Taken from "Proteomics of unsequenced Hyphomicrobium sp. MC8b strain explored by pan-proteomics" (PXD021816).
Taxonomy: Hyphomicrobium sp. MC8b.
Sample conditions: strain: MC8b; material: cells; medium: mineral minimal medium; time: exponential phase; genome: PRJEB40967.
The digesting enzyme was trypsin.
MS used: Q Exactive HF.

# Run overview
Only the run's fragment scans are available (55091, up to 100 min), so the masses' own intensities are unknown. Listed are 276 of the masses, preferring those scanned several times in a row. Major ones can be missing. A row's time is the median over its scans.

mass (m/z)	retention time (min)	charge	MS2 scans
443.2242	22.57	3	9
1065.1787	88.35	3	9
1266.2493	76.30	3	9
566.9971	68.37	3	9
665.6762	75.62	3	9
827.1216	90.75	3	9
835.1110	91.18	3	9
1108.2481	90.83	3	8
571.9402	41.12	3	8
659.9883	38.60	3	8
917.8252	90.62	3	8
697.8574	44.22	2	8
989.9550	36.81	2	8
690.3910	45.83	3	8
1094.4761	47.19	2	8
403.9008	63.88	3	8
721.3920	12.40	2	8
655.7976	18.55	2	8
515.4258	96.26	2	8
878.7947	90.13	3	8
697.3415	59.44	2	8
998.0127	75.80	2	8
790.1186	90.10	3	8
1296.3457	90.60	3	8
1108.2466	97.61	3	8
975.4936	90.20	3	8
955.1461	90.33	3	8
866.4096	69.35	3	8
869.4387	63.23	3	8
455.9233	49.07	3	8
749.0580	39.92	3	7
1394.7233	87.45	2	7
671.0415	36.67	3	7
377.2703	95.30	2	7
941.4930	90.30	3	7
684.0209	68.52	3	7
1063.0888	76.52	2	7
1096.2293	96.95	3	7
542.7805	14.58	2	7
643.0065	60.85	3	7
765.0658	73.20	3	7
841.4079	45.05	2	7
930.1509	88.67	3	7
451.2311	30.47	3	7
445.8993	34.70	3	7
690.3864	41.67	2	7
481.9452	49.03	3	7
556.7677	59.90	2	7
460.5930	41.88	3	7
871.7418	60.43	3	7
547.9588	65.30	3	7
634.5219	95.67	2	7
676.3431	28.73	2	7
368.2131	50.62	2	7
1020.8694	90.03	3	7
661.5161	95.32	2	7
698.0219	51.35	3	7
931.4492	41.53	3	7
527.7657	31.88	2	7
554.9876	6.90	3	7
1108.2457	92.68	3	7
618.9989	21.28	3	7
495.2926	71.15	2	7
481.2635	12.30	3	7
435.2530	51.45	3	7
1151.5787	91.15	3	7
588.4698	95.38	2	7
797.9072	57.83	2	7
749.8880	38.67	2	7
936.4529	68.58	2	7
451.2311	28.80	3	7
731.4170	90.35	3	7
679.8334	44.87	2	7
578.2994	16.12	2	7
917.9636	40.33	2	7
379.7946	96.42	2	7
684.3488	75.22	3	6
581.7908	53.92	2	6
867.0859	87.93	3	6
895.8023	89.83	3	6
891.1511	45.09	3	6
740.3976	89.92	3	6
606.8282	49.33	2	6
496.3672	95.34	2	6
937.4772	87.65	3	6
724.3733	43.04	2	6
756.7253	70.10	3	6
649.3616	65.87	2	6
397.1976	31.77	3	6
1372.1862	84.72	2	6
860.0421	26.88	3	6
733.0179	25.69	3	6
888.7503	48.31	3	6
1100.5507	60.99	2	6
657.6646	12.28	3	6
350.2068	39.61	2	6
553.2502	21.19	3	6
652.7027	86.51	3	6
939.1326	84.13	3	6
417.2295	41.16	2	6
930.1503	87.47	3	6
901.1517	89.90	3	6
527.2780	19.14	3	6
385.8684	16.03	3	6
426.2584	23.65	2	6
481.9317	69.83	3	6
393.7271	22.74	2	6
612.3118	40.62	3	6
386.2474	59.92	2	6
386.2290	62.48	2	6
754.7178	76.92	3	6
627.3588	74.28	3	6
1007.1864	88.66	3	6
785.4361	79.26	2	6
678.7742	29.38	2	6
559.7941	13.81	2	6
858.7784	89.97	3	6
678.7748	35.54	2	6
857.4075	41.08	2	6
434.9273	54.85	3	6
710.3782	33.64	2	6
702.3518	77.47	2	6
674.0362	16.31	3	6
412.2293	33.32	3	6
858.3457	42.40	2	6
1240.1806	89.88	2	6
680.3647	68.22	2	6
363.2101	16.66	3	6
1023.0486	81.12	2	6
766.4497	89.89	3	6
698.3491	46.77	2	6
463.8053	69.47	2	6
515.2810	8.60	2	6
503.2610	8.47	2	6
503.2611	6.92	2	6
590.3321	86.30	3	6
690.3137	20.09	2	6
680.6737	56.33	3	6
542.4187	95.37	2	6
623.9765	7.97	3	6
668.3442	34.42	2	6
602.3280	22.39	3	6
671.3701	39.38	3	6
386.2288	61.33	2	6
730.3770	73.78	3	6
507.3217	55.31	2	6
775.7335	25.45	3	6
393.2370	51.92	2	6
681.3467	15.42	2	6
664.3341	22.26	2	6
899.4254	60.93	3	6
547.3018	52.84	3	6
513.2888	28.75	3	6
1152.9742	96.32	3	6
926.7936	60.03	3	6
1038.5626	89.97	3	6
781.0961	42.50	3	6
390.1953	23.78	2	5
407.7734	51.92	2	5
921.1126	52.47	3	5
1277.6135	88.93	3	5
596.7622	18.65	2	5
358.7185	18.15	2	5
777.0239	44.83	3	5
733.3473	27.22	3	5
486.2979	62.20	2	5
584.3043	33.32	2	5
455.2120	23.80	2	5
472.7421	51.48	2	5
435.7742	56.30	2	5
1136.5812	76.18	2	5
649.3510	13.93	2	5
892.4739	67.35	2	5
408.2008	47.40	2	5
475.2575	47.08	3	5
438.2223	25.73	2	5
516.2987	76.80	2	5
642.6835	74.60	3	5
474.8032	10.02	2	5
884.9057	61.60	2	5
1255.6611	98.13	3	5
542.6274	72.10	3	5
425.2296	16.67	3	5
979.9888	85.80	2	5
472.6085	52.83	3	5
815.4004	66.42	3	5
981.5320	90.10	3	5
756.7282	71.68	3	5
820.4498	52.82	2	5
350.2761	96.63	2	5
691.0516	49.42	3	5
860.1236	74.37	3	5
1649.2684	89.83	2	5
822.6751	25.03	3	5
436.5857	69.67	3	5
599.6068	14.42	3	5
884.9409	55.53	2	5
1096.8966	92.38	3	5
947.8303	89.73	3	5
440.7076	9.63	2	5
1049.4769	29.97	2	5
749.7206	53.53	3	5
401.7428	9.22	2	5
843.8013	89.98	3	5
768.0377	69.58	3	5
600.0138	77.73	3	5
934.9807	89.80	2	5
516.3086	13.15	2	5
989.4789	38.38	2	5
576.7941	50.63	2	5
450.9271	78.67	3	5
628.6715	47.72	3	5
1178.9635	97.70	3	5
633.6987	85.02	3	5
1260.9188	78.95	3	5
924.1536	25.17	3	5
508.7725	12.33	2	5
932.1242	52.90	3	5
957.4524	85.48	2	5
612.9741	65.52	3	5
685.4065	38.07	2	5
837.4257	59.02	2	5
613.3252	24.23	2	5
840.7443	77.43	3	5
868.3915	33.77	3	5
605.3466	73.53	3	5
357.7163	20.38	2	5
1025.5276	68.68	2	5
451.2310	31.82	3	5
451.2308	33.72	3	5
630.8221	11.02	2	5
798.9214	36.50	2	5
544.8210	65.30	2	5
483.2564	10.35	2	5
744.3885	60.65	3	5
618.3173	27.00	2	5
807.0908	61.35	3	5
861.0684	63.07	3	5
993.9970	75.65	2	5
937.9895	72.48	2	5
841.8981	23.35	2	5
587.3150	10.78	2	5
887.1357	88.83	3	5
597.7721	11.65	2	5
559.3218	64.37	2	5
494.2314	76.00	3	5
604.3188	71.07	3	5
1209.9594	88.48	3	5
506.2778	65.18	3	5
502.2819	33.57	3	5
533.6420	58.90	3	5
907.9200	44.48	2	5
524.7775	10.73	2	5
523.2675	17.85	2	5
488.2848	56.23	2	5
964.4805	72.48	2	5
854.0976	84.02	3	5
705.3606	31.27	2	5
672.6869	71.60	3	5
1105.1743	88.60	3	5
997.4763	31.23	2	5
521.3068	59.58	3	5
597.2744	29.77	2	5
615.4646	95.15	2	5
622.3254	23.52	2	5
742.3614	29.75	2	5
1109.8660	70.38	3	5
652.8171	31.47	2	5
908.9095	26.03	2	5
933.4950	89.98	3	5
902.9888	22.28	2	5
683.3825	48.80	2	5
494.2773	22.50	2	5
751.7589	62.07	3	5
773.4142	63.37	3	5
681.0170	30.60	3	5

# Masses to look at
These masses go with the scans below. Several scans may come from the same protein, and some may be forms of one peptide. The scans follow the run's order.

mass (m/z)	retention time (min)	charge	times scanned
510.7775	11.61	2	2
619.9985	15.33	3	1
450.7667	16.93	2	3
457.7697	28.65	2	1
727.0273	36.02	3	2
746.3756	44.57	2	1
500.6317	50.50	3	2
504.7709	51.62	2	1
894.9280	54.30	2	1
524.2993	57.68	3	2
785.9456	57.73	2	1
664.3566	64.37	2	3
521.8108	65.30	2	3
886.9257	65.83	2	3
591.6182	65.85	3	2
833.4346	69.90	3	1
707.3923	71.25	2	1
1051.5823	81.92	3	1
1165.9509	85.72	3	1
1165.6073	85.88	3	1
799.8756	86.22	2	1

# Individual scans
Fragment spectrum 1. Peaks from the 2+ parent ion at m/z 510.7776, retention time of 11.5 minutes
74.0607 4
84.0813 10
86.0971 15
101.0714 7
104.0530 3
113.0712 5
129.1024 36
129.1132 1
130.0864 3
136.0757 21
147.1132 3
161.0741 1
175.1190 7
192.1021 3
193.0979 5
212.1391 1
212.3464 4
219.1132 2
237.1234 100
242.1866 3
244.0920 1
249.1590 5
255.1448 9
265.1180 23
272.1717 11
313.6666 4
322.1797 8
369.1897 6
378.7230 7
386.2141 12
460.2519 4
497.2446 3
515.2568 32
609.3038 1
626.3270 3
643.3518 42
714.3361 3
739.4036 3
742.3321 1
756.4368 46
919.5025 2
Candidate: TYLKENPR
Reliability: 99%
Protein: a variant or close relative of Protein RecA (recA, A0A1I7N369, Hyphomicrobium facile)
Fragment assignments:
| m/z | ion |
|---|---|
| 74.0607 | a1 |
| 84.0813 | Imm-K-NH3 |
| 86.0971 | Imm-L/I |
| 129.1132 | Imm-R |
| 136.0757 | Imm-Y |
| 175.1190 | y1 |
| 237.1234 | a2 |
| 242.1866 | LK internal |
| 244.0920 | EN internal |
| 255.1448 | y2-NH3 |
| 265.1180 | b2 |
| 272.1717 | y2 |
| 313.6666 | y5-NH3++ |
| 322.1797 | y5++ |
| 369.1897 | y3-NH3 |
| 378.7230 | y6++ |
| 386.2141 | y3 |
| 460.2519 | y7++ |
| 497.2446 | y4-H2O |
| 515.2568 | y4 |
| 626.3270 | y5-NH3 |
| 643.3518 | y5 |
| 739.4036 | y6-NH3 |
| 756.4368 | y6 |
| 919.5025 | y7 |

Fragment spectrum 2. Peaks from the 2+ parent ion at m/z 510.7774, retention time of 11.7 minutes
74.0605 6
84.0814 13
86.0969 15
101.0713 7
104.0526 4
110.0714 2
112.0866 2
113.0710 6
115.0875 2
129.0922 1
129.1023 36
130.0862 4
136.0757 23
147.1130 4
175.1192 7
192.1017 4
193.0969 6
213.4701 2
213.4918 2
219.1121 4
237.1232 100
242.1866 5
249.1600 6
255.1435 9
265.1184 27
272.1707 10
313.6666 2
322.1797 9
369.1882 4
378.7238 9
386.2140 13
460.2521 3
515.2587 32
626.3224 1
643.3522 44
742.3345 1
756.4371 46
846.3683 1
Same precursor as scan 1 and at about the same time. The peaks in common include scan 1's y2, y3, y4, y5, y5++, y6, y6++ and y7++.
Candidate: TYLKENPR
Reliability: 99%
Protein: a variant or close relative of Protein RecA (recA, A0A1I7N369, Hyphomicrobium facile)
Fragment assignments:
| m/z | ion |
|---|---|
| 74.0605 | a1 |
| 84.0814 | Imm-K-NH3 |
| 86.0969 | Imm-L/I |
| 112.0866 | Imm-R-NH3 |
| 136.0757 | Imm-Y |
| 175.1192 | y1 |
| 237.1232 | a2 |
| 242.1866 | LK internal |
| 255.1435 | y2-NH3 |
| 265.1184 | b2 |
| 272.1707 | y2 |
| 313.6666 | y5-NH3++ |
| 322.1797 | y5++ |
| 369.1882 | y3-NH3 |
| 378.7238 | y6++ |
| 386.2140 | y3 |
| 460.2521 | y7++ |
| 515.2587 | y4 |
| 626.3224 | y5-NH3 |
| 643.3522 | y5 |
| 756.4371 | y6 |

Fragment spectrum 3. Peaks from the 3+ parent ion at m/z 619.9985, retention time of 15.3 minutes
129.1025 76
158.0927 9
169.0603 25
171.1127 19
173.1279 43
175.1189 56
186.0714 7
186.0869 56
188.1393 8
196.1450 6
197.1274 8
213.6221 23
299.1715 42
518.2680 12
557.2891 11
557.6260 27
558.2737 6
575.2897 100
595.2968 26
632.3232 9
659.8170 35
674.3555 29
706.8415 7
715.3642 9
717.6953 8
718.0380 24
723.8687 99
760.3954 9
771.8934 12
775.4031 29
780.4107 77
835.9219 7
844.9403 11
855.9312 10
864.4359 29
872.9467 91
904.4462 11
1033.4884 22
Candidate: IGQIKEREETVGNQTR
Reliability: 99%
Protein: Protein RecA (recA, A0A1I7N369, Hyphomicrobium facile)
Fragment assignments:
| m/z | ion |
|---|---|
| 158.0927 | y1-NH3 |
| 171.1127 | b2 |
| 175.1189 | y1 |
| 186.0869 | GQ internal |
| 299.1715 | b3 |
| 518.2680 | y4 |
| 575.2897 | y5 |
| 595.2968 | y10++ |
| 659.8170 | y11++ |
| 674.3555 | y6 |
| 723.8687 | y12++ |
| 771.8934 | y13-NH3++ |
| 775.4031 | y7 |
| 780.4107 | y13++ |
| 835.9219 | y14-NH3++ |
| 864.4359 | y15-NH3++ |
| 872.9467 | y15++ |
| 904.4462 | y8 |
| 1033.4884 | y9 |

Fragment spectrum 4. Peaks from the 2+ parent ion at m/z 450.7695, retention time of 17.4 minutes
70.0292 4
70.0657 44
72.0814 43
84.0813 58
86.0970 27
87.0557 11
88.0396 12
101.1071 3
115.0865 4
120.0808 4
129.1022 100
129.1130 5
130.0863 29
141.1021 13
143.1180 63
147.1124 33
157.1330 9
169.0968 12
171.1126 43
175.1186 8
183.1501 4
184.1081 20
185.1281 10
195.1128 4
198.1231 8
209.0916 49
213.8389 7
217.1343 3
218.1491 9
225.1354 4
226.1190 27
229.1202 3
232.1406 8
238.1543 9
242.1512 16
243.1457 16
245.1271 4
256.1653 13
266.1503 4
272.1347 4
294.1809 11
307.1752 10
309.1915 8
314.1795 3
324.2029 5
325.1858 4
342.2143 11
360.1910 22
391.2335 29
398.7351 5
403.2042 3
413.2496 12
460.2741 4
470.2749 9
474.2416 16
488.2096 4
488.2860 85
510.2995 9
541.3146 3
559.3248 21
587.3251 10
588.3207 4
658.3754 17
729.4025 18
Candidate: NKVAPPFK
Reliability: 99%
Protein: Protein RecA (recA, A0A1I7N369, Hyphomicrobium facile)
Fragment assignments:
| m/z | ion |
|---|---|
| 70.0657 | Imm-P |
| 72.0814 | Imm-V |
| 84.0813 | Imm-K-NH3 |
| 87.0557 | a1 |
| 101.1071 | Imm-K |
| 120.0808 | Imm-F |
| 129.1022 | y1-H2O |
| 130.0863 | y1-NH3 |
| 147.1124 | y1 |
| 198.1231 | b4-H2O++ |
| 225.1354 | b2-H2O |
| 226.1190 | b2-NH3 |
| 243.1457 | b2 |
| 266.1503 | APP internal |
| 294.1809 | y2 |
| 324.2029 | b3-H2O |
| 325.1858 | b3-NH3 |
| 342.2143 | b3 |
| 391.2335 | y3 |
| 413.2496 | b4 |
| 470.2749 | y4-H2O |
| 488.2860 | y4 |
| 510.2995 | b5 |
| 559.3248 | y5 |

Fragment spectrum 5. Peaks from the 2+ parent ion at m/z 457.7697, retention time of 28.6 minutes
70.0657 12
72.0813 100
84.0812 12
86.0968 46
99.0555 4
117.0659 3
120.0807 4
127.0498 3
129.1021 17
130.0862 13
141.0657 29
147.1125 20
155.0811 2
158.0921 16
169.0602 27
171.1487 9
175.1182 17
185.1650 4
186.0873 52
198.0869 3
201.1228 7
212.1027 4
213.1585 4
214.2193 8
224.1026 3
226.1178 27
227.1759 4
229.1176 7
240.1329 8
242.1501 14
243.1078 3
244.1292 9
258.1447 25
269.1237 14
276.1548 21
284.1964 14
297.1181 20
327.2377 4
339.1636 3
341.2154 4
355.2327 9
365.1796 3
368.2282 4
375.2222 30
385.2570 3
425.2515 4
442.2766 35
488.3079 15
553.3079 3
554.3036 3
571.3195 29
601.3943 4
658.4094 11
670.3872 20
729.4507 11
Candidate: ANAGLIVEK
Reliability: 99%
Protein: Protein RecA (recA, A0A1I7N369, Hyphomicrobium facile)
Fragment assignments:
| m/z | ion |
|---|---|
| 72.0813 | Imm-V |
| 84.0812 | Imm-K-NH3 |
| 86.0968 | Imm-L/I |
| 129.1021 | y1-H2O |
| 130.0862 | y1-NH3 |
| 147.1125 | y1 |
| 158.0921 | a2 |
| 169.0602 | b2-NH3 |
| 185.1650 | IV-CO internal |
| 186.0873 | b2 |
| 201.1228 | VE-CO internal |
| 213.1585 | IV internal |
| 227.1759 | LI internal |
| 229.1176 | VE internal |
| 242.1501 | AGL internal |
| 243.1078 | NAG internal |
| 258.1447 | y2-H2O |
| 276.1548 | y2 |
| 284.1964 | GLI internal |
| 297.1181 | b4-NH3 |
| 355.2327 | AGLI internal |
| 375.2222 | y3 |
| 488.3079 | y4 |
| 601.3943 | y5 |
| 658.4094 | y6 |
| 729.4507 | y7 |

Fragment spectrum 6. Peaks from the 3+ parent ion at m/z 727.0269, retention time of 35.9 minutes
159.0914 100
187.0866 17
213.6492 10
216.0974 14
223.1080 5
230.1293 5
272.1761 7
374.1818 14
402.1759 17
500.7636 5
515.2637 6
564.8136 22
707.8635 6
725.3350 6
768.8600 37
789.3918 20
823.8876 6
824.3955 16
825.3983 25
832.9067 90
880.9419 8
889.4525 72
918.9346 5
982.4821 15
Candidate: SGAWLSYNGDRIGQGRENAK
Reliability: 90%
Protein: Protein RecA (recA, A0A1I7N369, Hyphomicrobium facile)
Fragment assignments:
| m/z | ion |
|---|---|
| 159.0914 | Imm-W |
| 216.0974 | b3 |
| 374.1818 | a4 |
| 402.1759 | b4 |
| 515.2637 | b5 |
| 564.8136 | y10++ |
| 707.8635 | y13++ |
| 789.3918 | y14++ |
| 824.3955 | y15-NH3++ |
| 832.9067 | y15++ |
| 880.9419 | y16-NH3++ |
| 889.4525 | y16++ |
| 982.4821 | y17++ |

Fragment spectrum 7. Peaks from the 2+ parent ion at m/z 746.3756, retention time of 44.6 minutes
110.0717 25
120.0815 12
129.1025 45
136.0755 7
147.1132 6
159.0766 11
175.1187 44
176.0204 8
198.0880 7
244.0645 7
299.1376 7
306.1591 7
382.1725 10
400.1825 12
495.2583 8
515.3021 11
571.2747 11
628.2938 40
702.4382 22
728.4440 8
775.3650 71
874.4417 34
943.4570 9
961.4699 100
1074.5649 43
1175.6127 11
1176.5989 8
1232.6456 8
Candidate: TGTGTLSVFGHQMR
Reliability: 99%
Protein: Thymidylate synthase (thyA, A0A1I7NPR2, Hyphomicrobium facile)
Fragment assignments:
| m/z | ion |
|---|---|
| 110.0717 | Imm-H |
| 120.0815 | Imm-F |
| 159.0766 | b2 |
| 175.1187 | y1 |
| 299.1376 | b4-H2O |
| 306.1591 | y2 |
| 400.1825 | b5-H2O |
| 571.2747 | y4 |
| 628.2938 | y5 |
| 775.3650 | y6 |
| 874.4417 | y7 |
| 943.4570 | y8-H2O |
| 961.4699 | y8 |
| 1074.5649 | y9 |
| 1175.6127 | y10 |

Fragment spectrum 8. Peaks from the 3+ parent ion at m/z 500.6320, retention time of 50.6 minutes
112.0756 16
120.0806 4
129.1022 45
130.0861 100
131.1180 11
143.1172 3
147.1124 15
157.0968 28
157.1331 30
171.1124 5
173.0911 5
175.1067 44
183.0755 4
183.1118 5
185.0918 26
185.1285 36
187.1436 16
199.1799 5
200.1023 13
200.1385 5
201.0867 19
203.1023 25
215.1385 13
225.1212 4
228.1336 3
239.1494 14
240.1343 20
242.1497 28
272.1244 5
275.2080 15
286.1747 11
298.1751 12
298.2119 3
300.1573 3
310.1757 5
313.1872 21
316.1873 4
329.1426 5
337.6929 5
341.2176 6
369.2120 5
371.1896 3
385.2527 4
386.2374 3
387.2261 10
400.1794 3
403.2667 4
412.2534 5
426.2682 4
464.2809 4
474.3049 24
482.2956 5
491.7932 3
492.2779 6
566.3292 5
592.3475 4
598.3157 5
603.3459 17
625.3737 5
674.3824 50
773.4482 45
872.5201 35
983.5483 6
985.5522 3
Candidate: TTLALQVVAEAQKK
Reliability: 99%
Protein: Protein RecA (recA, A0A1I7N369, Hyphomicrobium facile)
Fragment assignments:
| m/z | ion |
|---|---|
| 129.1022 | y1-H2O |
| 130.0861 | y1-NH3 |
| 143.1172 | VA-CO internal |
| 147.1124 | y1 |
| 157.1331 | LA-CO internal |
| 171.1124 | VA internal |
| 173.0911 | AE-CO internal |
| 175.1067 | a2 |
| 183.0755 | AE-H2O internal |
| 185.0918 | b2-H2O |
| 185.1285 | LA internal |
| 187.1436 | TL-CO internal |
| 200.1023 | AQ internal |
| 200.1385 | QV-CO internal |
| 201.0867 | AE internal |
| 203.1023 | b2 |
| 215.1385 | TL internal |
| 228.1336 | QV internal |
| 242.1497 | LQ internal |
| 272.1244 | AEA internal |
| 275.2080 | y2 |
| 286.1747 | TLA internal |
| 298.1751 | b3-H2O |
| 298.2119 | LAL internal |
| 300.1573 | VAE internal |
| 313.1872 | ALQ internal |
| 316.1873 | b3 |
| 329.1426 | EAQ internal |
| 337.6929 | y6++ |
| 341.2176 | LQV internal |
| 369.2120 | b4-H2O |
| 371.1896 | VAEA internal |
| 385.2527 | y3-H2O |
| 386.2374 | y3-NH3 |
| 387.2261 | b4 |
| 400.1794 | AEAQ internal |
| 403.2667 | y3 |
| 412.2534 | ALQV internal |
| 426.2682 | LALQ internal |
| 474.3049 | y4 |
| 482.2956 | b5-H2O |
| 491.7932 | y9-H2O++ |
| 492.2779 | y9-NH3++ |
| 603.3459 | y5 |
| 674.3824 | y6 |
| 773.4482 | y7 |
| 872.5201 | y8 |
| 983.5483 | y9-NH3 |

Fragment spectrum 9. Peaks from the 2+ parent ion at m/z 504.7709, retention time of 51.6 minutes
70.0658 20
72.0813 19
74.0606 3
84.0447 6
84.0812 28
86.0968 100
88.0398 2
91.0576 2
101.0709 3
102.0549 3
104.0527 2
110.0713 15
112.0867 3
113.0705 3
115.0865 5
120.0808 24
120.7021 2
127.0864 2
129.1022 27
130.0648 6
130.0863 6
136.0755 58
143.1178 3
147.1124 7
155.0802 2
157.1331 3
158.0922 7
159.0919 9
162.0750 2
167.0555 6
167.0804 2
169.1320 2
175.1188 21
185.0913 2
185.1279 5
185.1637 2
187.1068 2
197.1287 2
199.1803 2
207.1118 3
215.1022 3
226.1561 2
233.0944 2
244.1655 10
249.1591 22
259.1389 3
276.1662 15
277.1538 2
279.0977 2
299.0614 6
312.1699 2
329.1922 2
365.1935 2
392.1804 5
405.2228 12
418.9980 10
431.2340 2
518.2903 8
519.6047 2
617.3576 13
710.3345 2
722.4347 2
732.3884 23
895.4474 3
Candidate: LYDVLETR
Reliability: 99%
Protein: DUF4384 domain-containing protein (HYPDE_31113, N0B6P5, Hyphomicrobium denitrificans)
Fragment assignments:
| m/z | ion |
|---|---|
| 72.0813 | Imm-V |
| 74.0606 | Imm-T |
| 84.0447 | Imm-E-H2O |
| 86.0968 | Imm-L/I |
| 88.0398 | Imm-D |
| 102.0549 | Imm-E |
| 112.0867 | Imm-R-NH3 |
| 136.0755 | Imm-Y |
| 158.0922 | y1-NH3 |
| 175.1188 | y1 |
| 187.1068 | DV-CO internal |
| 215.1022 | DV internal |
| 249.1591 | a2 |
| 259.1389 | y2-NH3 |
| 276.1662 | y2 |
| 277.1538 | b2 |
| 279.0977 | YD internal |
| 392.1804 | b3 |
| 518.2903 | y4 |
| 617.3576 | y5 |
| 732.3884 | y6 |
| 895.4474 | y7 |

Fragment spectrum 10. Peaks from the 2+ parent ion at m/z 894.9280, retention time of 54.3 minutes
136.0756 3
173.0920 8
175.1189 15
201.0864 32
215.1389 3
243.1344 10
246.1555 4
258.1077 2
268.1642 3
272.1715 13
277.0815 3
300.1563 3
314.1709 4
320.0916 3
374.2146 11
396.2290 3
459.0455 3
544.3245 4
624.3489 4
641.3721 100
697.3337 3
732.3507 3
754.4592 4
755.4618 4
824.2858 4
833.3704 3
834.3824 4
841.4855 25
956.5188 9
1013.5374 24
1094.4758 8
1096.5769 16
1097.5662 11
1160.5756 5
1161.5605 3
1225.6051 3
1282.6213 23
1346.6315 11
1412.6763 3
Candidate: AELEGEM(ox)GDSLPGLQAR
Reliability: 99%
Protein: Protein RecA (recA, A0A1I7N369, Hyphomicrobium facile)
Fragment assignments:
| m/z | ion |
|---|---|
| 173.0920 | a2 |
| 175.1189 | y1 |
| 201.0864 | b2 |
| 215.1389 | EL-CO internal |
| 243.1344 | EL internal |
| 246.1555 | y2 |
| 268.1642 | LPG internal |
| 300.1563 | LEG internal |
| 314.1709 | b3 |
| 320.0916 | M(ox)GD internal |
| 374.2146 | y3 |
| 544.3245 | y5 |
| 624.3489 | y6-NH3 |
| 641.3721 | y6 |
| 754.4592 | y7 |
| 841.4855 | y8 |
| 956.5188 | y9 |
| 1013.5374 | y10 |
| 1096.5769 | y11-CH4SO |
| 1160.5756 | y11 |
| 1346.6315 | y13 |

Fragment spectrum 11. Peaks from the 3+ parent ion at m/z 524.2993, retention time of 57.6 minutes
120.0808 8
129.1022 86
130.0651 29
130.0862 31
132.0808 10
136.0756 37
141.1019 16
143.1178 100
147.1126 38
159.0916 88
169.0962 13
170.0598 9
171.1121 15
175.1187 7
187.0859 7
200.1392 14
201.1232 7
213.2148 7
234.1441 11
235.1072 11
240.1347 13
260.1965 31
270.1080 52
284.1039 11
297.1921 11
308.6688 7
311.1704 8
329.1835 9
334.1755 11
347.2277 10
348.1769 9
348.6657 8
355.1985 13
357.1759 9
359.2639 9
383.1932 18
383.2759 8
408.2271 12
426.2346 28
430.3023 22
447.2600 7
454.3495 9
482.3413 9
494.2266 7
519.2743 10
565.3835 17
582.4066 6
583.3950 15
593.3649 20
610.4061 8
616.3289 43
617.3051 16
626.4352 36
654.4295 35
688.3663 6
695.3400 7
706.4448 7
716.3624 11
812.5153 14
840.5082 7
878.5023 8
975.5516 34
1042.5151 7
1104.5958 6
Candidate: RIIVTAWNPGDLSK at M+1
Reliability: 99%
Protein: Thymidylate synthase (thyA, A0A1I7NPR2, Hyphomicrobium facile)
Fragment assignments:
| m/z | ion |
|---|---|
| 129.1022 | y1-H2O |
| 130.0862 | y1-NH3 |
| 147.1126 | y1 |
| 159.0916 | Imm-W |
| 234.1441 | y2 |
| 270.1080 | PGD internal |
| 308.6688 | y6++ |
| 347.2277 | y3 |
| 357.1759 | y7-NH3++ |
| 383.1932 | PGDL internal |
| 383.2759 | b3 |
| 454.3495 | a4 |
| 482.3413 | b4 |
| 519.2743 | y5 |
| 565.3835 | b5-H2O |
| 583.3950 | b5 |
| 616.3289 | y6 |
| 626.4352 | a6 |
| 654.4295 | b6 |
| 812.5153 | a7 |
| 840.5082 | b7 |

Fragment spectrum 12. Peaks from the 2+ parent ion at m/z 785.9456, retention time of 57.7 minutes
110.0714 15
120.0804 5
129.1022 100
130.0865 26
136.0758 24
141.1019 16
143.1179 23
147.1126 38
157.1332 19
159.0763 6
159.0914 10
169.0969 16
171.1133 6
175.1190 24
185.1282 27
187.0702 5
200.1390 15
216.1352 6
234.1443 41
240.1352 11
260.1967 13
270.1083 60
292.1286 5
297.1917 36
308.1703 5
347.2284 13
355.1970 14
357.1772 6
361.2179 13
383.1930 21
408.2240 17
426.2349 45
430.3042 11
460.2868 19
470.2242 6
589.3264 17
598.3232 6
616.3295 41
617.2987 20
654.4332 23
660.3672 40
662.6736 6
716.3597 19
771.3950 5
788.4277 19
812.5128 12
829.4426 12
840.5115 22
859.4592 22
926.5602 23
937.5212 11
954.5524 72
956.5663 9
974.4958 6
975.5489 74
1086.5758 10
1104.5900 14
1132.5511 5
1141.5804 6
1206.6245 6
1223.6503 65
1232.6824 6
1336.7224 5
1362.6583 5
Candidate: RIIVTAWNPGDLSK at M+1
Reliability: 90%
Protein: Thymidylate synthase (thyA, A0A1I7NPR2, Hyphomicrobium facile)
Fragment assignments:
| m/z | ion |
|---|---|
| 129.1022 | y1-H2O |
| 130.0865 | y1-NH3 |
| 147.1126 | y1 |
| 159.0914 | Imm-W |
| 216.1352 | y2-H2O |
| 234.1443 | y2 |
| 270.1083 | PGD internal |
| 347.2284 | y3 |
| 357.1772 | y7-NH3++ |
| 383.1930 | PGDL internal |
| 470.2242 | PGDLS internal |
| 598.3232 | y6-H2O |
| 616.3295 | y6 |
| 654.4332 | b6 |
| 812.5128 | a7 |
| 840.5115 | b7 |
| 926.5602 | a8 |
| 937.5212 | b8-NH3 |
| 954.5524 | b8 |
| 1206.6245 | b11-NH3 |
| 1223.6503 | b11 |

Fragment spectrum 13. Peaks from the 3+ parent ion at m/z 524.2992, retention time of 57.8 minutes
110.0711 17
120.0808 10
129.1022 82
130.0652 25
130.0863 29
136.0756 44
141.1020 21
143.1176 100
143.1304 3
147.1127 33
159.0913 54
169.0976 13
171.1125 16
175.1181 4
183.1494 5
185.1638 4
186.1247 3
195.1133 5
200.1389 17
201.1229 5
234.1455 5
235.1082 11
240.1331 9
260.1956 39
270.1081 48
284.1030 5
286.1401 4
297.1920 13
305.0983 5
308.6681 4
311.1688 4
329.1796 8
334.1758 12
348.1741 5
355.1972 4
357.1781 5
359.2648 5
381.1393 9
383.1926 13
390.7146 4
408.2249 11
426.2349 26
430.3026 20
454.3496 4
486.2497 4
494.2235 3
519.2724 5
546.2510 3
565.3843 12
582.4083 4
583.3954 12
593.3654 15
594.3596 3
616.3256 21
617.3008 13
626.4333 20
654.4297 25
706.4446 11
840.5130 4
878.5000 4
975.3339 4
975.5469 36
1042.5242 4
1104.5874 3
Candidate: RIIVTAWNPGDLSK at M+1
Reliability: 99%
Protein: Thymidylate synthase (thyA, A0A1I7NPR2, Hyphomicrobium facile)
Fragment assignments:
| m/z | ion |
|---|---|
| 129.1022 | y1-H2O |
| 130.0863 | y1-NH3 |
| 147.1127 | y1 |
| 159.0913 | Imm-W |
| 234.1455 | y2 |
| 270.1081 | PGD internal |
| 286.1401 | GDL internal |
| 308.6681 | y6++ |
| 357.1781 | y7-NH3++ |
| 383.1926 | PGDL internal |
| 519.2724 | y5 |
| 565.3843 | b5-H2O |
| 583.3954 | b5 |
| 616.3256 | y6 |
| 626.4333 | a6 |
| 654.4297 | b6 |
| 840.5130 | b7 |

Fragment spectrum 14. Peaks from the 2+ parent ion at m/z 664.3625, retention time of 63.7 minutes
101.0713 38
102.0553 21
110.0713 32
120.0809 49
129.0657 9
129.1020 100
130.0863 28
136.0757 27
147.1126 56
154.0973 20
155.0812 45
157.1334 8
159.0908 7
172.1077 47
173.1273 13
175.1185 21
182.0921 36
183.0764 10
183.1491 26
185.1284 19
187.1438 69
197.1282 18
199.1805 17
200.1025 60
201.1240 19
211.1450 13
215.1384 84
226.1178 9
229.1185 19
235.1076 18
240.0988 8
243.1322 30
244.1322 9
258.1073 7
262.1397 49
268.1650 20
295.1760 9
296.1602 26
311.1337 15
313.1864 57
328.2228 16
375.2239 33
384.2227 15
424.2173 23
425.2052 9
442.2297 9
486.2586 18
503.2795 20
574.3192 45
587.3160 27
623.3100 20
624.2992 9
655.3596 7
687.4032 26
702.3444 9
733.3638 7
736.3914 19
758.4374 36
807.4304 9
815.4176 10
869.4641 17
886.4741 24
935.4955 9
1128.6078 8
Candidate: QALEQALAQIDK
Reliability: 99%
Protein: Protein RecA (recA, A0A1I7N369, Hyphomicrobium facile)
Fragment assignments:
| m/z | ion |
|---|---|
| 101.0713 | a1 |
| 102.0553 | Imm-E |
| 129.1020 | y1-H2O |
| 130.0863 | y1-NH3 |
| 147.1126 | y1 |
| 157.1334 | AL-CO internal |
| 172.1077 | a2 |
| 182.0921 | b2-H2O |
| 183.0764 | b2-NH3 |
| 185.1284 | AL internal |
| 200.1025 | b2 |
| 201.1240 | ID-CO internal |
| 215.1384 | LE-CO internal |
| 229.1185 | ID internal |
| 240.0988 | EQ-H2O internal |
| 243.1322 | LE internal |
| 244.1322 | y2-H2O |
| 258.1073 | EQ internal |
| 262.1397 | y2 |
| 295.1760 | b3-H2O |
| 296.1602 | b3-NH3 |
| 313.1864 | b3 |
| 375.2239 | y3 |
| 384.2227 | QALA internal |
| 424.2173 | b4-H2O |
| 425.2052 | b4-NH3 |
| 442.2297 | b4 |
| 486.2586 | y4-NH3 |
| 503.2795 | y4 |
| 574.3192 | y5 |
| 623.3100 | b6-H2O |
| 624.2992 | b6-NH3 |
| 655.3596 | parent-H2O++ |
| 687.4032 | y6 |
| 736.3914 | b7-H2O |
| 758.4374 | y7 |
| 807.4304 | b8-H2O |
| 869.4641 | y8-NH3 |
| 935.4955 | b9-H2O |

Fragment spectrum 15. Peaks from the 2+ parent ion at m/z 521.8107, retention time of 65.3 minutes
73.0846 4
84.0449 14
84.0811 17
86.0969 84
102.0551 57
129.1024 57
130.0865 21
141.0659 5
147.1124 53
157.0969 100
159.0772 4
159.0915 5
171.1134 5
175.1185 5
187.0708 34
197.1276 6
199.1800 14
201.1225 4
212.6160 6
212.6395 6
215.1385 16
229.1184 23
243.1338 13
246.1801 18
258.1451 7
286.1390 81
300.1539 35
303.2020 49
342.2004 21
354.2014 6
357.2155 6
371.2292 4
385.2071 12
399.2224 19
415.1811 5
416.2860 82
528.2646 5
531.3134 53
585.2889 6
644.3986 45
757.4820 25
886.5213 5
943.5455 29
Candidate: VGELIDLGVK
Reliability: 50%
Other possibilities: VGELIDIGVK (50%)
These differ only by I and L, which have the same mass.
Protein: Protein RecA (recA, A0A1I7N369, Hyphomicrobium facile)
Fragment assignments for the leading candidate:
| m/z | ion |
|---|---|
| 84.0449 | Imm-E-H2O |
| 84.0811 | Imm-K-NH3 |
| 86.0969 | Imm-L/I |
| 102.0551 | Imm-E |
| 129.1024 | a2 |
| 130.0865 | y1-NH3 |
| 147.1124 | y1 |
| 157.0969 | b2 |
| 159.0772 | GE-CO internal |
| 171.1134 | LG internal |
| 187.0708 | GE internal |
| 201.1225 | ID-CO internal |
| 215.1385 | EL-CO internal |
| 229.1184 | ID internal |
| 243.1338 | EL internal |
| 246.1801 | y2 |
| 258.1451 | a3 |
| 286.1390 | b3 |
| 300.1539 | GEL internal |
| 303.2020 | y3 |
| 342.2004 | LID internal |
| 371.2292 | a4 |
| 385.2071 | DLGV internal |
| 399.2224 | b4 |
| 416.2860 | y4 |
| 531.3134 | y5 |
| 644.3986 | y6 |
| 757.4820 | y7 |
| 886.5213 | y8 |
| 943.5455 | y9 |

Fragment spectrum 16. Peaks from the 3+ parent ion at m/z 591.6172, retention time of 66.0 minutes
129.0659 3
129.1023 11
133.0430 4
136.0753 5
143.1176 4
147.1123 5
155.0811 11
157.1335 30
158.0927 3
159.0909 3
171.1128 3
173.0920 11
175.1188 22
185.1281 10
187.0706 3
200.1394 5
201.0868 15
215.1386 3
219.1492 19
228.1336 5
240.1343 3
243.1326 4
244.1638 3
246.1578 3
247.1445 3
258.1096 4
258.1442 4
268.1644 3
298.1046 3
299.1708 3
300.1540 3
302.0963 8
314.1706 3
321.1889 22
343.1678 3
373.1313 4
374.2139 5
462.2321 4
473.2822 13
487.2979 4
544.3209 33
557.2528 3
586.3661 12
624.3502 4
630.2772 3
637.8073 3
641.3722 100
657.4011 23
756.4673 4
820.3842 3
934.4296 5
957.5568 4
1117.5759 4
Against scan 10, this peptide measures about 16.01 Da lighter. Shared peaks include that scan's b2, b3, y1, y2, y3, y5 and y6.
Candidate: AELEGEMGDSLPGLQAR
Reliability: 90%
Protein: Protein RecA (recA, A0A1I7N369, Hyphomicrobium facile)
Fragment assignments:
| m/z | ion |
|---|---|
| 143.1176 | GL-CO internal |
| 155.0811 | PG internal |
| 158.0927 | y1-NH3 |
| 171.1128 | GL internal |
| 173.0920 | a2 |
| 175.1188 | y1 |
| 187.0706 | EG internal |
| 201.0868 | b2 |
| 215.1386 | EL-CO internal |
| 243.1326 | EL internal |
| 246.1578 | y2 |
| 268.1644 | LPG internal |
| 299.1708 | GLQ internal |
| 300.1540 | LEG internal |
| 314.1706 | b3 |
| 321.1889 | y6++ |
| 374.2139 | y3 |
| 487.2979 | y4 |
| 544.3209 | y5 |
| 624.3502 | y6-NH3 |
| 641.3722 | y6 |

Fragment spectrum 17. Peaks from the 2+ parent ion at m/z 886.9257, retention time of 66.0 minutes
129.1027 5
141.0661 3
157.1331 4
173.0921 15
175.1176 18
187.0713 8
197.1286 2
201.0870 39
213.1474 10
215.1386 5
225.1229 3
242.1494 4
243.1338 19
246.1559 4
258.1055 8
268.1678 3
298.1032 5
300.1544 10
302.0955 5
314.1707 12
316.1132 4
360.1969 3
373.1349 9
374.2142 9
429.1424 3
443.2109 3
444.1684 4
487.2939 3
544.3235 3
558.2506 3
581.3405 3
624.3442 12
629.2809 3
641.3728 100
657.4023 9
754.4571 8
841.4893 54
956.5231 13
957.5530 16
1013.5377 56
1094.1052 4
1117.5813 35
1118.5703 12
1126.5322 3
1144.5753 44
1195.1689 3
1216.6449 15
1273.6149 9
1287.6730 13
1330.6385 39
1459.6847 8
The same neutral mass as scan 16, at another charge and at about the same time. The peaks in common include scan 16's b2, b3, y1, y2, y3, y4, y5 and y6.
Candidate: AELEGEMGDSLPGLQAR
Reliability: 99%
Protein: Protein RecA (recA, A0A1I7N369, Hyphomicrobium facile)
Fragment assignments:
| m/z | ion |
|---|---|
| 173.0921 | a2 |
| 175.1176 | y1 |
| 187.0713 | EG internal |
| 201.0870 | b2 |
| 215.1386 | EL-CO internal |
| 225.1229 | EL-H2O internal |
| 242.1494 | LQ internal |
| 243.1338 | EL internal |
| 246.1559 | y2 |
| 268.1678 | LPG internal |
| 298.1032 | EGE-H2O internal |
| 300.1544 | LEG internal |
| 314.1707 | b3 |
| 316.1132 | EGE internal |
| 374.2142 | y3 |
| 443.2109 | b4 |
| 487.2939 | y4 |
| 544.3235 | y5 |
| 624.3442 | y6-NH3 |
| 629.2809 | b6 |
| 641.3728 | y6 |
| 754.4571 | y7 |
| 841.4893 | y8 |
| 956.5231 | y9 |
| 1013.5377 | y10 |
| 1144.5753 | y11 |
| 1273.6149 | y12 |
| 1330.6385 | y13 |
| 1459.6847 | y14 |

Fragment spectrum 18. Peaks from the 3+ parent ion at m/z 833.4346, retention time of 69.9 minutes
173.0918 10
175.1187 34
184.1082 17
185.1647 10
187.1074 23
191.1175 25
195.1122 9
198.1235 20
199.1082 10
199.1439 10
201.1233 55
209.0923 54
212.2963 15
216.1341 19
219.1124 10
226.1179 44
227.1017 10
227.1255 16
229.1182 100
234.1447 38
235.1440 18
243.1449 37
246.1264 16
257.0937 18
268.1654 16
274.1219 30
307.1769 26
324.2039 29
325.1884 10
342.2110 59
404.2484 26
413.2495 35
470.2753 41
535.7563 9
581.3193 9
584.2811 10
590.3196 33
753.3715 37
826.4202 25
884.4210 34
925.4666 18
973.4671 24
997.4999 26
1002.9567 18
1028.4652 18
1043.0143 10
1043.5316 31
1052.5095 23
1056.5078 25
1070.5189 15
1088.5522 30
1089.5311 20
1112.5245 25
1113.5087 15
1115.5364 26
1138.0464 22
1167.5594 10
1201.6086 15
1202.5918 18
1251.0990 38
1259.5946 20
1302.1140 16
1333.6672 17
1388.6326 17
Candidate: NKVAPPFKQVEFDIMYGEGISK at M+1
Reliability: 99%
Protein: Protein RecA (recA, A0A1I7N369, Hyphomicrobium facile)
Fragment assignments:
| m/z | ion |
|---|---|
| 198.1235 | b4-H2O++ |
| 216.1341 | y2-H2O |
| 226.1179 | b2-NH3 |
| 234.1447 | y2 |
| 243.1449 | b2 |
| 268.1654 | VAP internal |
| 324.2039 | b3-H2O |
| 325.1884 | b3-NH3 |
| 342.2110 | b3 |
| 404.2484 | y4 |
| 413.2495 | b4 |
| 470.2753 | PPFK internal |
| 590.3196 | y6 |
| 753.3715 | y7 |
| 884.4210 | y8 |
| 997.4999 | y9 |
| 1043.0143 | y18++ |
| 1112.5245 | y10 |
| 1167.5594 | b21-NH3++ |
| 1259.5946 | y11 |
| 1388.6326 | y12 |

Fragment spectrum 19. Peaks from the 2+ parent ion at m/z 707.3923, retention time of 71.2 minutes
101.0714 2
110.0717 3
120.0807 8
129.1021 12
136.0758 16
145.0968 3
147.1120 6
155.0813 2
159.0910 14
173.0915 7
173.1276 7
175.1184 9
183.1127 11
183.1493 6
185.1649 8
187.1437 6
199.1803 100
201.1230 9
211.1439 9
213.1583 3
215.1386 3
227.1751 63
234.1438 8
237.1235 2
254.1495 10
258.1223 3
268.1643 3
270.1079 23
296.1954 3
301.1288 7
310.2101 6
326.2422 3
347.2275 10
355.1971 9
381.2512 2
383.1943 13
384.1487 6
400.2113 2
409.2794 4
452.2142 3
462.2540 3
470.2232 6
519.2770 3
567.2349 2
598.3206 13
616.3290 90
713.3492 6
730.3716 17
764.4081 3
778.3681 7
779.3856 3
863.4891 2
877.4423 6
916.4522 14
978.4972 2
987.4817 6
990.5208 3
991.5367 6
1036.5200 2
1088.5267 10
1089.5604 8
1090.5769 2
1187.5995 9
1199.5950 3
Candidate: IIVTAWNPGDLSK
Reliability: 99%
Protein: Thymidylate synthase (thyA, A0A1I7NPR2, Hyphomicrobium facile)
Fragment assignments:
| m/z | ion |
|---|---|
| 129.1021 | y1-H2O |
| 145.0968 | TA-CO internal |
| 147.1120 | y1 |
| 155.0813 | PG internal |
| 159.0910 | Imm-W |
| 173.0915 | TA internal |
| 173.1276 | VT-CO internal |
| 183.1127 | VT-H2O internal |
| 185.1649 | IV-CO internal |
| 199.1803 | a2 |
| 201.1230 | VT internal |
| 213.1583 | IV internal |
| 227.1751 | b2 |
| 234.1438 | y2 |
| 258.1223 | AW internal |
| 270.1079 | PGD internal |
| 301.1288 | WN internal |
| 326.2422 | b3 |
| 347.2275 | y3 |
| 384.1487 | NPGD internal |
| 409.2794 | b4-H2O |
| 462.2540 | y4 |
| 470.2232 | PGDLS internal |
| 519.2770 | y5 |
| 598.3206 | y6-H2O |
| 616.3290 | y6 |
| 713.3492 | y7-NH3 |
| 730.3716 | y7 |
| 916.4522 | y8 |
| 987.4817 | y9 |
| 1088.5267 | y10 |
| 1187.5995 | y11 |

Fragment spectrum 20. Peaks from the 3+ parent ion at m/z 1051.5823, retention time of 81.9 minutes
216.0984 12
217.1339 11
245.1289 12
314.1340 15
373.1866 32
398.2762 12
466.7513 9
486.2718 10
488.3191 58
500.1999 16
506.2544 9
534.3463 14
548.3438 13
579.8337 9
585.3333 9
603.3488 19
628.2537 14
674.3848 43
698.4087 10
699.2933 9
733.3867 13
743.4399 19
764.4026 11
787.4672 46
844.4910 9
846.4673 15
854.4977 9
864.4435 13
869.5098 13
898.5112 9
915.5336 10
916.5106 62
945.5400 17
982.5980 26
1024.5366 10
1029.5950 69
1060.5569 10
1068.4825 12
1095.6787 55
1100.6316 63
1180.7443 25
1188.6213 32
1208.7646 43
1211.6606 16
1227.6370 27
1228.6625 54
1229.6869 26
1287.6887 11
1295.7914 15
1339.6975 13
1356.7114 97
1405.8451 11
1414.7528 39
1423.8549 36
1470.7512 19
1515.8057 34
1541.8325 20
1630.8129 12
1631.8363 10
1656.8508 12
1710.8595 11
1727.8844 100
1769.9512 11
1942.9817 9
Candidate: KLGVKVEDLLISQPDTGEQALEIADTLVR at M+2
Reliability: 99%
Protein: a variant or close relative of Protein RecA (recA, A0A1I7N369, Hyphomicrobium facile)
Fragment assignments:
| m/z | ion |
|---|---|
| 216.0984 | SQ internal |
| 314.1340 | PDT internal |
| 398.2762 | b4 |
| 488.3191 | y4 |
| 500.1999 | PDTGE internal |
| 548.3438 | b10++ |
| 585.3333 | y5-H2O |
| 603.3488 | y5 |
| 628.2537 | PDTGEQ internal |
| 674.3848 | y6 |
| 787.4672 | y7 |
| 864.4435 | y16++ |
| 869.5098 | b8 |
| 916.5106 | y8 |
| 982.5980 | b9 |
| 1029.5950 | y9 |
| 1095.6787 | b10 |
| 1100.6316 | y10 |
| 1208.7646 | b11 |
| 1211.6606 | y11-NH3 |
| 1295.7914 | b12 |
| 1405.8451 | b13-H2O |
| 1414.7528 | y13 |
| 1423.8549 | b13 |
| 1515.8057 | y14 |
| 1710.8595 | y16-NH3 |
| 1727.8844 | y16 |
| 1942.9817 | y18 |

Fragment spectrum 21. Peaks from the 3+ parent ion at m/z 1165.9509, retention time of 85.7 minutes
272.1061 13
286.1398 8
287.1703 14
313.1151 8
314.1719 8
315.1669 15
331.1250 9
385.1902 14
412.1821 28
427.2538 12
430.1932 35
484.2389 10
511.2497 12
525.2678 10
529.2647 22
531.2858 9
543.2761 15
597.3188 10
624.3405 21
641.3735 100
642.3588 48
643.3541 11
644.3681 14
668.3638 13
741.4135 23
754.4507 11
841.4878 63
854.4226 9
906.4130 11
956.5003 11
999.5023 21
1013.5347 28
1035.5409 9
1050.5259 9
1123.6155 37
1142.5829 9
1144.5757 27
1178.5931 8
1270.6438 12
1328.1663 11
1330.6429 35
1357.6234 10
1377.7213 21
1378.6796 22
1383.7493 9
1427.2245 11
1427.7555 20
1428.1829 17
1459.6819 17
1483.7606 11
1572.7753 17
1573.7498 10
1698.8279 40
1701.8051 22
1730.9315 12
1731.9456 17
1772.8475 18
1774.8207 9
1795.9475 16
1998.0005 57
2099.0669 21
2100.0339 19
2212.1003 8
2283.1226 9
Candidate: SGAVDVLVVDSVAALTPKAELEGEMGDSLPGLQAR at M+1
Reliability: 90%
Protein: Protein RecA (recA, A0A1I7N369, Hyphomicrobium facile)
Fragment assignments:
| m/z | ion |
|---|---|
| 286.1398 | AVD internal |
| 287.1703 | a4 |
| 314.1719 | VDV internal |
| 315.1669 | b4 |
| 412.1821 | b5-H2O |
| 427.2538 | VDVL internal |
| 430.1932 | b5 |
| 511.2497 | b6-H2O |
| 529.2647 | b6 |
| 624.3405 | b7-H2O |
| 641.3735 | y6 |
| 668.3638 | PKAELE internal |
| 741.4135 | b8 |
| 754.4507 | y7 |
| 841.4878 | y8 |
| 956.5003 | y9 |
| 999.5023 | y19++ |
| 1013.5347 | y10 |
| 1123.6155 | b12-H2O |
| 1144.5757 | y11 |
| 1270.6438 | y25++ |
| 1328.1663 | y26++ |
| 1330.6429 | y13 |
| 1377.7213 | y27++ |
| 1427.2245 | y28++ |
| 1459.6819 | y14 |
| 1483.7606 | y29++ |
| 1572.7753 | y15 |
| 1701.8051 | y16 |
| 1772.8475 | y17 |
| 1998.0005 | y19 |
| 2099.0669 | y20 |
| 2212.1003 | y21 |
| 2283.1226 | y22 |

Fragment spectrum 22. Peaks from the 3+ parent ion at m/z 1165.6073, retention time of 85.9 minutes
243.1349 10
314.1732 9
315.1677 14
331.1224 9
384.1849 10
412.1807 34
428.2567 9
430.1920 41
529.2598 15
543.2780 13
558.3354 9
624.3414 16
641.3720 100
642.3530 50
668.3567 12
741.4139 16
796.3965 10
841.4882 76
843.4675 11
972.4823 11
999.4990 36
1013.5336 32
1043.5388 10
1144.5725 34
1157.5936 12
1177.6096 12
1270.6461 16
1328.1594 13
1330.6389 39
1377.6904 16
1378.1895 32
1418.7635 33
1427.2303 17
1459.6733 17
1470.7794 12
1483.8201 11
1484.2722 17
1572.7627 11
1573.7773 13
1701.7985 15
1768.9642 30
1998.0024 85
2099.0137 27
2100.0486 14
Relative to scan 17, the neutral mass is about 1721.96 Da heavier. Shared peaks include that scan's y6, y8, y10, y11, y13 and y14.
Candidate: SGAVDVLVVDSVAALTPKAELEGEMGDSLPGLQAR
Reliability: 99%
Protein: Protein RecA (recA, A0A1I7N369, Hyphomicrobium facile)
Fragment assignments:
| m/z | ion |
|---|---|
| 243.1349 | EL internal |
| 315.1677 | b4 |
| 412.1807 | b5-H2O |
| 430.1920 | b5 |
| 529.2598 | b6 |
| 624.3414 | b7-H2O |
| 641.3720 | y6 |
| 642.3530 | b7 |
| 668.3567 | PKAELE internal |
| 741.4139 | b8 |
| 841.4882 | y8 |
| 999.4990 | y19++ |
| 1013.5336 | y10 |
| 1144.5725 | y11 |
| 1177.6096 | y23++ |
| 1270.6461 | y25++ |
| 1328.1594 | y26++ |
| 1330.6389 | y13 |
| 1377.6904 | y27++ |
| 1378.1895 | y27++ M+1 |
| 1427.2303 | y28++ |
| 1459.6733 | y14 |
| 1572.7627 | y15 |
| 1573.7773 | y15 M+1 |
| 1701.7985 | y16 |
| 1998.0024 | y19 |
| 2099.0137 | y20 |

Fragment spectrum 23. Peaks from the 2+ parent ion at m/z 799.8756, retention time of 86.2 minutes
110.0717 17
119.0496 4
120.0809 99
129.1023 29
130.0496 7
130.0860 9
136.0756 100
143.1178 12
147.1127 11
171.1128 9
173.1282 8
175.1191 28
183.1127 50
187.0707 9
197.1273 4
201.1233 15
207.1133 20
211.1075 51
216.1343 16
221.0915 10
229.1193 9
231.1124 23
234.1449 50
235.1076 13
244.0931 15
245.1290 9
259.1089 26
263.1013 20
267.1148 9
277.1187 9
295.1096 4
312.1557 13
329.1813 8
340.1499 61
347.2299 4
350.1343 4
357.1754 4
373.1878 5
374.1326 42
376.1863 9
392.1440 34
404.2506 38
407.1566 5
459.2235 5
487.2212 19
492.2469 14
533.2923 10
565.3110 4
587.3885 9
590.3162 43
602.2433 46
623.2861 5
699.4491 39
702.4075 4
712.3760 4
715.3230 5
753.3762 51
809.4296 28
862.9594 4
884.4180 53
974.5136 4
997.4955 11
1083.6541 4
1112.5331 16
Candidate: (pyro)-QVEFDIMYGEGISK
Reliability: 99%
Protein: Protein RecA (recA, A0A1I7N369, Hyphomicrobium facile)
Fragment assignments:
| m/z | ion |
|---|---|
| 120.0809 | Imm-F |
| 129.1023 | y1-H2O |
| 130.0860 | y1-NH3 |
| 136.0756 | Imm-Y |
| 143.1178 | GI-CO internal |
| 147.1127 | y1 |
| 171.1128 | GI internal |
| 173.1282 | IS-CO internal |
| 183.1127 | a2 |
| 187.0707 | GE internal |
| 201.1233 | IS internal |
| 211.1075 | b2 |
| 216.1343 | y2-H2O |
| 221.0915 | YG internal |
| 229.1193 | VE internal |
| 234.1449 | y2 |
| 235.1076 | FD-CO internal |
| 244.0931 | GEG internal |
| 259.1089 | EF-H2O internal |
| 263.1013 | FD internal |
| 267.1148 | MY-CO internal |
| 277.1187 | EF internal |
| 295.1096 | MY internal |
| 312.1557 | a3 |
| 340.1499 | b3 |
| 347.2299 | y3 |
| 350.1343 | YGE internal |
| 357.1754 | GEGI internal |
| 374.1326 | EFD-H2O internal |
| 376.1863 | VEF internal |
| 392.1440 | EFD internal |
| 404.2506 | y4 |
| 407.1566 | YGEG internal |
| 459.2235 | a4 |
| 487.2212 | b4 |
| 533.2923 | y5 |
| 590.3162 | y6 |
| 602.2433 | b5 |
| 715.3230 | b6 |
| 753.3762 | y7 |
| 884.4180 | y8 |
| 997.4955 | y9 |
| 1112.5331 | y10 |

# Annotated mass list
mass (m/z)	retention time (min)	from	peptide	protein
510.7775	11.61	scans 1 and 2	TYLKENPR	a variant or close relative of recA
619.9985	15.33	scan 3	IGQIKEREETVGNQTR	recA
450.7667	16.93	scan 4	NKVAPPFK	recA
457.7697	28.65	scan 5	ANAGLIVEK	recA
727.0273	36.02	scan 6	SGAWLSYNGDRIGQGRENAK	recA
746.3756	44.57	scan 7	TGTGTLSVFGHQMR	thyA
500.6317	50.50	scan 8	TTLALQVVAEAQKK	recA
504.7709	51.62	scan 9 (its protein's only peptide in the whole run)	LYDVLETR	DUF4384 domain-containing protein (N0B6P5) (rests on one peptide)
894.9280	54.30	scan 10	AELEGEM(ox)GDSLPGLQAR	recA
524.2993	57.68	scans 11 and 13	RIIVTAWNPGDLSK at M+1	thyA
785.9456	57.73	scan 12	RIIVTAWNPGDLSK at M+1	thyA
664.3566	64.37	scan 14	QALEQALAQIDK	recA
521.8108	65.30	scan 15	VGELIDLGVK (I or L uncertain)	recA
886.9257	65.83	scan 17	AELEGEMGDSLPGLQAR	recA
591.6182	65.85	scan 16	AELEGEMGDSLPGLQAR	recA
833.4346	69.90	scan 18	NKVAPPFKQVEFDIMYGEGISK at M+1	recA
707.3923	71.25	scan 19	IIVTAWNPGDLSK	thyA
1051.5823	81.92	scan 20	KLGVKVEDLLISQPDTGEQALEIADTLVR at M+2	a variant or close relative of recA
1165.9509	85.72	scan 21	SGAVDVLVVDSVAALTPKAELEGEMGDSLPGLQAR at M+1	recA
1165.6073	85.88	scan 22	SGAVDVLVVDSVAALTPKAELEGEMGDSLPGLQAR	recA
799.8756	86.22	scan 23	(pyro)-QVEFDIMYGEGISK	recA

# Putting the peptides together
- Scans 1, 2, 3, 4, 5, 6, 8, 10, 14, 15, 16, 17, 18, 20, 21, 22 and 23: 13 peptides of Protein RecA (recA, A0A1I7N369, Hyphomicrobium facile) or of its close relatives.
- Scans 7, 11, 12, 13 and 19: 3 peptides of Thymidylate synthase (thyA, A0A1I7NPR2, Hyphomicrobium facile). These scans cover residues 22-35 and 127-140 of its 264 residues.